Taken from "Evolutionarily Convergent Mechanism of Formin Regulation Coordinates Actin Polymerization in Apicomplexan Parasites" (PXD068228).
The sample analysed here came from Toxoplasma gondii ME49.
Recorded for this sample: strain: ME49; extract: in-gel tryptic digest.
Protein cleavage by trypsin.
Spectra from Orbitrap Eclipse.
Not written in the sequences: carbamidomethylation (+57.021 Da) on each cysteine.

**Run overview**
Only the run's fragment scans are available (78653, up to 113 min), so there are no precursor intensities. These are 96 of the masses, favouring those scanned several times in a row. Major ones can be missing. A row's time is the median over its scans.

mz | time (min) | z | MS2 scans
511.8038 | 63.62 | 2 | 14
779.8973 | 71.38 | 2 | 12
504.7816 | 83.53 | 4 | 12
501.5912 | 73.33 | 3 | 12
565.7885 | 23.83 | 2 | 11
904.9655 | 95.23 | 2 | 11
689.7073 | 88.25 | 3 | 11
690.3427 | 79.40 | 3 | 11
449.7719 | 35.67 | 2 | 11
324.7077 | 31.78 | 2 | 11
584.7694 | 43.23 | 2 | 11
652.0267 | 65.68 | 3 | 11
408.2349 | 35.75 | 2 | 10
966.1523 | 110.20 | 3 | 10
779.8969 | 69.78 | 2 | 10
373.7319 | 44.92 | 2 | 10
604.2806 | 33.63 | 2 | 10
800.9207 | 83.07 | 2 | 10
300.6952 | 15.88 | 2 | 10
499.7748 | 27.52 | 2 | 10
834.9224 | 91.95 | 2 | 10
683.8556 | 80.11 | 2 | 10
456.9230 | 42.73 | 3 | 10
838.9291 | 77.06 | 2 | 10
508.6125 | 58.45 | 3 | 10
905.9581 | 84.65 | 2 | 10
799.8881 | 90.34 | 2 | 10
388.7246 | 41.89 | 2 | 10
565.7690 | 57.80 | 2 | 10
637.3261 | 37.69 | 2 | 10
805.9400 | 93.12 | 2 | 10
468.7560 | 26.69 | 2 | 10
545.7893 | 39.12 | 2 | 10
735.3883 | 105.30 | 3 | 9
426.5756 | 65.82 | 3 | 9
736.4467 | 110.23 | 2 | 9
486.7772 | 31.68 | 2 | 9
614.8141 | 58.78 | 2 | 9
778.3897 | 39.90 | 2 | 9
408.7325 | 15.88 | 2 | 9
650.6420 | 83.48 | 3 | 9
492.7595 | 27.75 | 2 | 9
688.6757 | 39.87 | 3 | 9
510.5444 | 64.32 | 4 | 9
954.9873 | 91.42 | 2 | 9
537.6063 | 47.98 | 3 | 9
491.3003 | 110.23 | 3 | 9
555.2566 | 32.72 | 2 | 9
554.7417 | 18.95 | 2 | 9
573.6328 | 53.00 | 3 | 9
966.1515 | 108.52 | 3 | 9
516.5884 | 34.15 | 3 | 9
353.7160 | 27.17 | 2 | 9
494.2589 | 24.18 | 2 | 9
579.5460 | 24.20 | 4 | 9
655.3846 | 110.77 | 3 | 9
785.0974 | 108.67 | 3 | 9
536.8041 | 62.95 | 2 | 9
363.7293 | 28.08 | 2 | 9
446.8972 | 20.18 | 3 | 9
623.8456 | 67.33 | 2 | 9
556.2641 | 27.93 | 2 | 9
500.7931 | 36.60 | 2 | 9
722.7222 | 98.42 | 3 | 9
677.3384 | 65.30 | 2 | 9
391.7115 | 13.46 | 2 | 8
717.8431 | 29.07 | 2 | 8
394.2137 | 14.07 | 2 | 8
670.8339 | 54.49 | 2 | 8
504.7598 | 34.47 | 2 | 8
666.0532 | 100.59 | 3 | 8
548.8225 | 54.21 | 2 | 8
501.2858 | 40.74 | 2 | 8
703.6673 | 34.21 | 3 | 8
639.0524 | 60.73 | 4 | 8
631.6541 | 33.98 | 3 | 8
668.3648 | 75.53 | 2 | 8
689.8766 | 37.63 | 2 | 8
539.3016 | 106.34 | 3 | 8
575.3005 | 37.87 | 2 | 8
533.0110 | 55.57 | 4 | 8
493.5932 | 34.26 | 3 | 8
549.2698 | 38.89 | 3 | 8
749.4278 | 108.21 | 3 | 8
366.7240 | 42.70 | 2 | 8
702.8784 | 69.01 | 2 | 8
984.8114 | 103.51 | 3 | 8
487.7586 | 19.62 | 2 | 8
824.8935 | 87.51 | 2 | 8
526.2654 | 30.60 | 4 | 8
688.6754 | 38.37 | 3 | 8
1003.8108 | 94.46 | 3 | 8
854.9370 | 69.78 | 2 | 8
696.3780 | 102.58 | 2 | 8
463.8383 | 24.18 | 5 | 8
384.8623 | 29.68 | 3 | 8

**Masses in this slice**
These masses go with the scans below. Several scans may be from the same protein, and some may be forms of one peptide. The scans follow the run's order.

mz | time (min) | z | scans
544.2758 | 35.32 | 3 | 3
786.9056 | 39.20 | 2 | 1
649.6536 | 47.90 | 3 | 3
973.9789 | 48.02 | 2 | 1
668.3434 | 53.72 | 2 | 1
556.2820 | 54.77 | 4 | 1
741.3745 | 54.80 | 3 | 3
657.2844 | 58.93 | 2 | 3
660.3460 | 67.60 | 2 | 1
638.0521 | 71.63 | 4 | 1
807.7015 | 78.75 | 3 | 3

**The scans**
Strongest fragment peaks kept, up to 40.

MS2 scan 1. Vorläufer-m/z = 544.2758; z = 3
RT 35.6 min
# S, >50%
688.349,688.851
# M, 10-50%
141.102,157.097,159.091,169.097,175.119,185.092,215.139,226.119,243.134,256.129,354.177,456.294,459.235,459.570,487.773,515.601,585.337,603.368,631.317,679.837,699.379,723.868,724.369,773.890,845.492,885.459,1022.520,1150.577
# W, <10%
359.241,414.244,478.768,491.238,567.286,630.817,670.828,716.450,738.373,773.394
Suggested sequence: SPAPQQHWNEPLAR
Conf.: very high
Protein: Translocation protein SEC62 (TGME49_293570, S8GVG0)
Interpreted peaks: PA-CO internal = 141.102, a2 = 157.097, immonium W = 159.091, PA internal = 169.097, y1 = 175.119, b2 = 185.092, PQ internal = 226.119, b3 = 256.129, PQQ internal = 354.177, y3 = 359.241, y4 = 456.294, y11^3 = 459.235, y11^3 M+1 = 459.570, PQQH internal = 491.238, y5 = 585.337, y10-H2O^2 = 630.817, y11-NH3^2 = 679.837, y11^2 = 688.349, y11^2 M+1 = 688.851, y6 = 699.379, y12^2 = 723.868, y7 = 885.459, y8 = 1022.520, y9 = 1150.577

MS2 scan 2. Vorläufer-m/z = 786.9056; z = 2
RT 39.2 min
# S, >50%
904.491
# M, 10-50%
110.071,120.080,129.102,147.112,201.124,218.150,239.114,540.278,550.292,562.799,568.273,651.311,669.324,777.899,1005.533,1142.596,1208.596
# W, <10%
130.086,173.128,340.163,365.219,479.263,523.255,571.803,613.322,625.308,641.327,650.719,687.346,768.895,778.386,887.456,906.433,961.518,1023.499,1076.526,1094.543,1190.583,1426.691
Suggested sequence: LSETHTPASVANFAK
Conf.: very high
Protein: Translocation protein SEC62 (TGME49_293570, S8GVG0)
Interpreted peaks: immonium H = 110.071, immonium F = 120.080, y1-H2O = 129.102, y1-NH3 = 130.086, y1 = 147.112, a2 = 173.128, b2 = 201.124, y2 = 218.150, TH internal = 239.114, THT internal = 340.163, y3 = 365.219, y4 = 479.263, a5 = 540.278, y5 = 550.292, y11-H2O^2 = 562.799, b5 = 568.273, y11^2 = 571.803, y12-H2O^2 = 613.322, a6 = 641.327, b6-H2O = 651.311, b6 = 669.324, p-H2O^2 = 777.899, p-NH3^2 = 778.386, y9-NH3 = 887.456, y9 = 904.491, b9-H2O = 906.433, y10 = 1005.533, b10 = 1023.499, b11-H2O = 1076.526, b11 = 1094.543, y11 = 1142.596, b12-H2O = 1190.583, b12 = 1208.596, b14 = 1426.691

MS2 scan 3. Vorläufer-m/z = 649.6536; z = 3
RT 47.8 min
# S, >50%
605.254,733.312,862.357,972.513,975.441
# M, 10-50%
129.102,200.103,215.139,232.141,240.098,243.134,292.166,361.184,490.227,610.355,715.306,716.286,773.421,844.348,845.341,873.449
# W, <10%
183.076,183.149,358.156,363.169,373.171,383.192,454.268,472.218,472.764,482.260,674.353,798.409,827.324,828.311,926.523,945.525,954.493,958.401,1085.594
Suggested sequence: AQYKPIDGVIEQDEEGR
Conf.: very high
Protein: Translocation protein SEC62 (TGME49_293570, S8GVG0)
Interpreted peaks: b2-NH3 = 183.076, b2 = 200.103, IE-CO internal = 215.139, y2 = 232.141, IE internal = 243.134, YK internal = 292.166, y6-H2O^2 = 358.156, y3 = 361.184, b3 = 363.169, PIDG internal = 383.192, KPID internal = 454.268, y4-H2O = 472.218, PIDGV internal = 482.260, y4 = 490.227, y5 = 605.254, y6-H2O = 715.306, y6-NH3 = 716.286, y6 = 733.312, b7-H2O = 798.409, y7-H2O = 844.348, y7 = 862.357, b8 = 873.449, b9 = 972.513, y8 = 975.441, b10 = 1085.594

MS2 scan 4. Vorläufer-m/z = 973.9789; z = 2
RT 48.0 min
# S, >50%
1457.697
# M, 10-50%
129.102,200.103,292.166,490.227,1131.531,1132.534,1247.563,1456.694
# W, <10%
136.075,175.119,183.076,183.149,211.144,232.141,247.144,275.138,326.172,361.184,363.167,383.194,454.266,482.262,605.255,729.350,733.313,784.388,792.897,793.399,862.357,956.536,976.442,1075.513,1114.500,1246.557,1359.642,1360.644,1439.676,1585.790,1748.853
The same neutral mass as scan 3, at another charge and at about the same time. The peaks in common include that scan's b2, b3, y2, y3, y4, y5, y6 and y7.
Suggested sequence: AQYKPIDGVIEQDEEGR
Conf.: very high
Protein: Translocation protein SEC62 (TGME49_293570, S8GVG0)
Interpreted peaks: immonium Y = 136.075, y1 = 175.119, b2-NH3 = 183.076, PI-CO internal = 183.149, b2 = 200.103, PI internal = 211.144, y2 = 232.141, YK internal = 292.166, PID internal = 326.172, y3 = 361.184, b3 = 363.167, PIDG internal = 383.194, KPID internal = 454.266, PIDGV internal = 482.262, y4 = 490.227, y5 = 605.255, y6 = 733.313, y14-NH3^2 = 784.388, y14^2 = 792.897, y7 = 862.357, y10-NH3 = 1114.500, y10 = 1131.531, y10 M+1 = 1132.534, y11 = 1246.557, y11 M+1 = 1247.563, y12 = 1359.642, y13-NH3 = 1439.676, y13 = 1456.694

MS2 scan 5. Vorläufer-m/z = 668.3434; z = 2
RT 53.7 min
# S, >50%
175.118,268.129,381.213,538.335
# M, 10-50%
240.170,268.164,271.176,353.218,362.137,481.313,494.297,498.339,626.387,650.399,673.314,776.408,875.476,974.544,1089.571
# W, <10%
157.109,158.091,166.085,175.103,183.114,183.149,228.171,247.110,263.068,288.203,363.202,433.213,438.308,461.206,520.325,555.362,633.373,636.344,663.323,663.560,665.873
Suggested sequence: VM(ox)DVVLNCTIR
Conf.: very high
Protein: Translocation protein SEC62 (TGME49_293570, S8GVG0)
Interpreted peaks: y1-H2O = 157.109, y1-NH3 = 158.091, y1 = 175.118, b2-CH4SO = 183.114, b2 = 247.110, y2-NH3 = 271.176, y2 = 288.203, b3 = 362.137, a4 = 433.213, b4 = 461.206, p-CH4SO^2 = 636.344, y5 = 663.323, y6 = 776.408, y7 = 875.476, y8 = 974.544, y9 = 1089.571

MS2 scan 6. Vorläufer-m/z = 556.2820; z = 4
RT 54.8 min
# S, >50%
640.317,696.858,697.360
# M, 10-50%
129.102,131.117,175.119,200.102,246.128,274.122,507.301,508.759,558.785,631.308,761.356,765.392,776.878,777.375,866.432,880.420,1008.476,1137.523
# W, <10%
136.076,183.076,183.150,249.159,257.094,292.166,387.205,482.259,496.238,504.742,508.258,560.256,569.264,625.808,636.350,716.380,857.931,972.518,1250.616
Compared with scan 4, this peptide measures about 275.16 Da heavier. Recurring here: scan 4's b2. Shifted by that mass: scan 4's y2 to 507.301 (y4 here), y3 to 636.350 (y5 here), y4 to 765.392 (y6 here), y5 to 880.420 (y7 here), y6 to 1008.476 (y8 here).
Suggested sequence: AQYKPIDGVIEQDEEGRFK
Conf.: very high
Protein: Translocation protein SEC62 (TGME49_293570, S8GVG0)
Interpreted peaks: y1-H2O = 129.102, immonium Y = 136.076, b2-NH3 = 183.076, b2 = 200.102, PIDGV internal = 482.259, y8^2 = 504.742, y4 = 507.301, y9-H2O^2 = 560.256, y9^2 = 569.264, y10^2 = 625.808, y5 = 636.350, y13^2 = 761.356, y6 = 765.392, y15-NH3^2 = 857.931, y15^2 = 866.432, y7 = 880.420, b9 = 972.518, y8 = 1008.476, y9 = 1137.523, y10 = 1250.616

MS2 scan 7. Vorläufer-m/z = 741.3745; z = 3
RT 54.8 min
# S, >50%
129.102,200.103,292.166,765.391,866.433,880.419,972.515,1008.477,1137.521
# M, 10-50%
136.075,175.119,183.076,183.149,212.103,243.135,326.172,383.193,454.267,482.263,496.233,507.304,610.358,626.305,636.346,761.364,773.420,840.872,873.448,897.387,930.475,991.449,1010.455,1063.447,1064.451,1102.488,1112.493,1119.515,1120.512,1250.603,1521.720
Same neutral mass as scan 6, at another charge and at about the same time. The peaks in common include scan 6's y5, y6, y7, y8, y9, y10, y13^2 and y15^2.
Suggested sequence: AQYKPIDGVIEQDEEGRFK
Conf.: very high
Protein: Translocation protein SEC62 (TGME49_293570, S8GVG0)
Interpreted peaks: y1-H2O = 129.102, immonium Y = 136.075, b2-NH3 = 183.076, b2 = 200.103, IE internal = 243.135, YK internal = 292.166, PID internal = 326.172, PIDG internal = 383.193, KPID internal = 454.267, PIDGV internal = 482.263, y8-NH3^2 = 496.233, y4 = 507.304, y5 = 636.346, y13^2 = 761.364, y6 = 765.391, y15^2 = 866.433, b8 = 873.448, y7 = 880.419, y16^2 = 930.475, b9 = 972.515, y8-NH3 = 991.449, y8 = 1008.477, y9-H2O = 1119.515, y9-H2O M+1 = 1120.512, y9 = 1137.521, y10 = 1250.603, y13 = 1521.720

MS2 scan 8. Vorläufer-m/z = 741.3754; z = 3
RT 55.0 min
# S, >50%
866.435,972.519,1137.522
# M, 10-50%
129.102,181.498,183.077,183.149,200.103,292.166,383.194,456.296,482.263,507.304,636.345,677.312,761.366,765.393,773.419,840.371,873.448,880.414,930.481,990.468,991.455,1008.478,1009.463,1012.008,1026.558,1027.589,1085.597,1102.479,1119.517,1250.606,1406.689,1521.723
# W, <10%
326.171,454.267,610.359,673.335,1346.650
The same precursor as scan 7 and at about the same time. Recurring here: scan 7's y7, y8, y9, y10, y13, y13^2, y15^2 and y16^2.
Suggested sequence: AQYKPIDGVIEQDEEGRFK
Conf.: very high
Protein: Translocation protein SEC62 (TGME49_293570, S8GVG0)
Interpreted peaks: y1-H2O = 129.102, b2-NH3 = 183.077, b2 = 200.103, YK internal = 292.166, PID internal = 326.171, y6^2 = 383.194, KPID internal = 454.267, PIDGV internal = 482.263, y4 = 507.304, y5 = 636.345, y13^2 = 761.366, y6 = 765.393, y15^2 = 866.435, b8 = 873.448, y7 = 880.414, y16^2 = 930.481, b9 = 972.519, y8-H2O = 990.468, y8-NH3 = 991.455, y8 = 1008.478, y17^2 = 1012.008, b10 = 1085.597, y9-H2O = 1119.517, y9 = 1137.522, y10 = 1250.606, y12 = 1406.689, y13 = 1521.723

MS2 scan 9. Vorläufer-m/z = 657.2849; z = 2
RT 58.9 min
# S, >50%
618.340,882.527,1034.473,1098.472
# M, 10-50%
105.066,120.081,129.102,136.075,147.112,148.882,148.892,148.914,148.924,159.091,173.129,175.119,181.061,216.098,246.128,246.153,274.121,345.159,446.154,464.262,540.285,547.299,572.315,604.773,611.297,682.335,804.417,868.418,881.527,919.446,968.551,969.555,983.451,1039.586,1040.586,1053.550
Suggested sequence: SQDDWAM(ox)FAAR
Conf.: very high
Protein: Translocation protein SEC62 (TGME49_293570, S8GVG0)
Interpreted peaks: immonium F = 120.081, immonium W = 159.091, y1 = 175.119, b2 = 216.098, y2 = 246.153, b4 = 446.154, y4 = 464.262, y5-CH4SO = 547.299, y5 = 611.297, y6-CH4SO = 618.340, y6 = 682.335, y7-CH4SO = 804.417, y7 = 868.418, y8-CH4SO = 919.446, y8 = 983.451, y9-CH4SO = 1034.473, y9 = 1098.472

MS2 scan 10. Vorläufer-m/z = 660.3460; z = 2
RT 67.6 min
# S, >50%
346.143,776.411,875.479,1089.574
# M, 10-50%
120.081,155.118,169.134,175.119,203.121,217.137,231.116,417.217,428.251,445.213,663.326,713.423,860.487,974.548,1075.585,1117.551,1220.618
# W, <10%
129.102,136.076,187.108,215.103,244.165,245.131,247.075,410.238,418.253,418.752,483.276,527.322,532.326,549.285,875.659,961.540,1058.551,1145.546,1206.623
Relative to scan 5, the neutral mass is about 15.99 Da lighter. Recurring here: that scan's y1, y5, y6, y7, y8 and y9. Shifted by that mass: scan 5's b2 to 231.116, b3 to 346.143, b4 to 445.213.
Suggested sequence: VMDVVLNCTIR
Conf.: very high
Protein: Translocation protein SEC62 (TGME49_293570, S8GVG0)
Interpreted peaks: y1 = 175.119, DV-CO internal = 187.108, a2 = 203.121, DV internal = 215.103, b2 = 231.116, MD internal = 247.075, b3 = 346.143, a4 = 417.217, b4 = 445.213, y4 = 549.285, y5 = 663.326, y6 = 776.411, y7 = 875.479, y8 = 974.548, y9 = 1089.574, y10 = 1220.618

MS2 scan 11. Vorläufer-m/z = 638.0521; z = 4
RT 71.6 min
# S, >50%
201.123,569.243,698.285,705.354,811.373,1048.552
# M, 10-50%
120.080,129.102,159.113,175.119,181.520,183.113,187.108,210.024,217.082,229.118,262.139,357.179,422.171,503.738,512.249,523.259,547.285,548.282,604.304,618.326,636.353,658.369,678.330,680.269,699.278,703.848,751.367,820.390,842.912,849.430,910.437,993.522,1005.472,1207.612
Suggested sequence: KHADALDGQSLASETDVIEFCDK
Conf.: very high
Protein: Translocation protein SEC62 (TGME49_293570, S8GVG0)
Interpreted peaks: immonium F = 120.080, y1-H2O = 129.102, SL-H2O internal = 183.113, SL internal = 201.123, SE internal = 217.082, LD internal = 229.118, y2 = 262.139, ALDG internal = 357.179, y3 = 422.171, b10-NH3^2 = 503.738, b10^2 = 512.249, b5 = 523.259, y4 = 569.243, b12^2 = 604.304, b6-H2O = 618.326, b6 = 636.353, y5-H2O = 680.269, y5 = 698.285, b7 = 751.367, y6 = 811.373, b16^2 = 820.390, y7 = 910.437, b10-H2O = 1005.472, b12 = 1207.612

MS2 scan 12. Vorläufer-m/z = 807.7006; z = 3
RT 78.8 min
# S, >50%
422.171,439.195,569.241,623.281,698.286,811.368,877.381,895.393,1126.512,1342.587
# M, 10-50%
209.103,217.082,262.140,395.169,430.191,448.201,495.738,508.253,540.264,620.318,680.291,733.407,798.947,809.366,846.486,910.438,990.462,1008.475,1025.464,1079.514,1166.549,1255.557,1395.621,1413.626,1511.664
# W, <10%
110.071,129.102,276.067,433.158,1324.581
Relative to scan 11, the neutral mass is about 128.10 Da lighter. The peaks in common include scan 11's y2, y3, y4, y5, y6 and y7. Shifted by that mass, divided by the ion's charge: that scan's b5 to 395.169 (b4 here), b6 to 508.253 (b5 here), b7 to 623.281 (b6 here), b10^2 to 448.201 (b9^2 here), b12 to 1079.514 (b11 here).
Suggested sequence: HADALDGQSLASETDVIEFCDK
Conf.: very high
Protein: Translocation protein SEC62 (TGME49_293570, S8GVG0)
Interpreted peaks: immonium H = 110.071, y1-H2O = 129.102, b2 = 209.103, SE internal = 217.082, y2 = 262.140, CD internal = 276.067, b4 = 395.169, y3 = 422.171, SETD internal = 433.158, b9-H2O^2 = 439.195, b9^2 = 448.201, b10-H2O^2 = 495.738, b5 = 508.253, b11^2 = 540.264, y4 = 569.241, b6 = 623.281, y5 = 698.286, y6 = 811.368, b9-H2O = 877.381, b9 = 895.393, y7 = 910.438, b10-H2O = 990.462, b10 = 1008.475, y8 = 1025.464, b11 = 1079.514, y9 = 1126.512, b12 = 1166.549, y10 = 1255.557, y11-H2O = 1324.581, y11 = 1342.587, y12-H2O = 1395.621, y12 = 1413.626, b15 = 1511.664

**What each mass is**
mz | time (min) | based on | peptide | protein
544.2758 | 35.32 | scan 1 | SPAPQQHWNEPLAR | Translocation protein SEC62 (S8GVG0)
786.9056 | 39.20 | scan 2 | LSETHTPASVANFAK | Translocation protein SEC62 (S8GVG0)
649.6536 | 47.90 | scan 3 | AQYKPIDGVIEQDEEGR | Translocation protein SEC62 (S8GVG0)
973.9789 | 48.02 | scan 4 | AQYKPIDGVIEQDEEGR | Translocation protein SEC62 (S8GVG0)
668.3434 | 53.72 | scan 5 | VM(ox)DVVLNCTIR | Translocation protein SEC62 (S8GVG0)
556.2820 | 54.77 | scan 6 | AQYKPIDGVIEQDEEGRFK | Translocation protein SEC62 (S8GVG0)
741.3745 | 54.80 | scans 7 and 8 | AQYKPIDGVIEQDEEGRFK | Translocation protein SEC62 (S8GVG0)
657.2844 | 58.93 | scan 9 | SQDDWAM(ox)FAAR | Translocation protein SEC62 (S8GVG0)
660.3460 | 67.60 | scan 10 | VMDVVLNCTIR | Translocation protein SEC62 (S8GVG0)
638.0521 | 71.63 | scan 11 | KHADALDGQSLASETDVIEFCDK | Translocation protein SEC62 (S8GVG0)
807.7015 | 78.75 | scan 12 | HADALDGQSLASETDVIEFCDK | Translocation protein SEC62 (S8GVG0)

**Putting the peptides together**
- Scans 1, 2, 3, 4, 5, 6, 7, 8, 9, 10, 11 and 12: 8 peptides of Translocation protein SEC62 (TGME49_293570, S8GVG0). These scans cover residues 3-27, 61-83, 93-111, 230-240 and 254-268 of its 390 residues.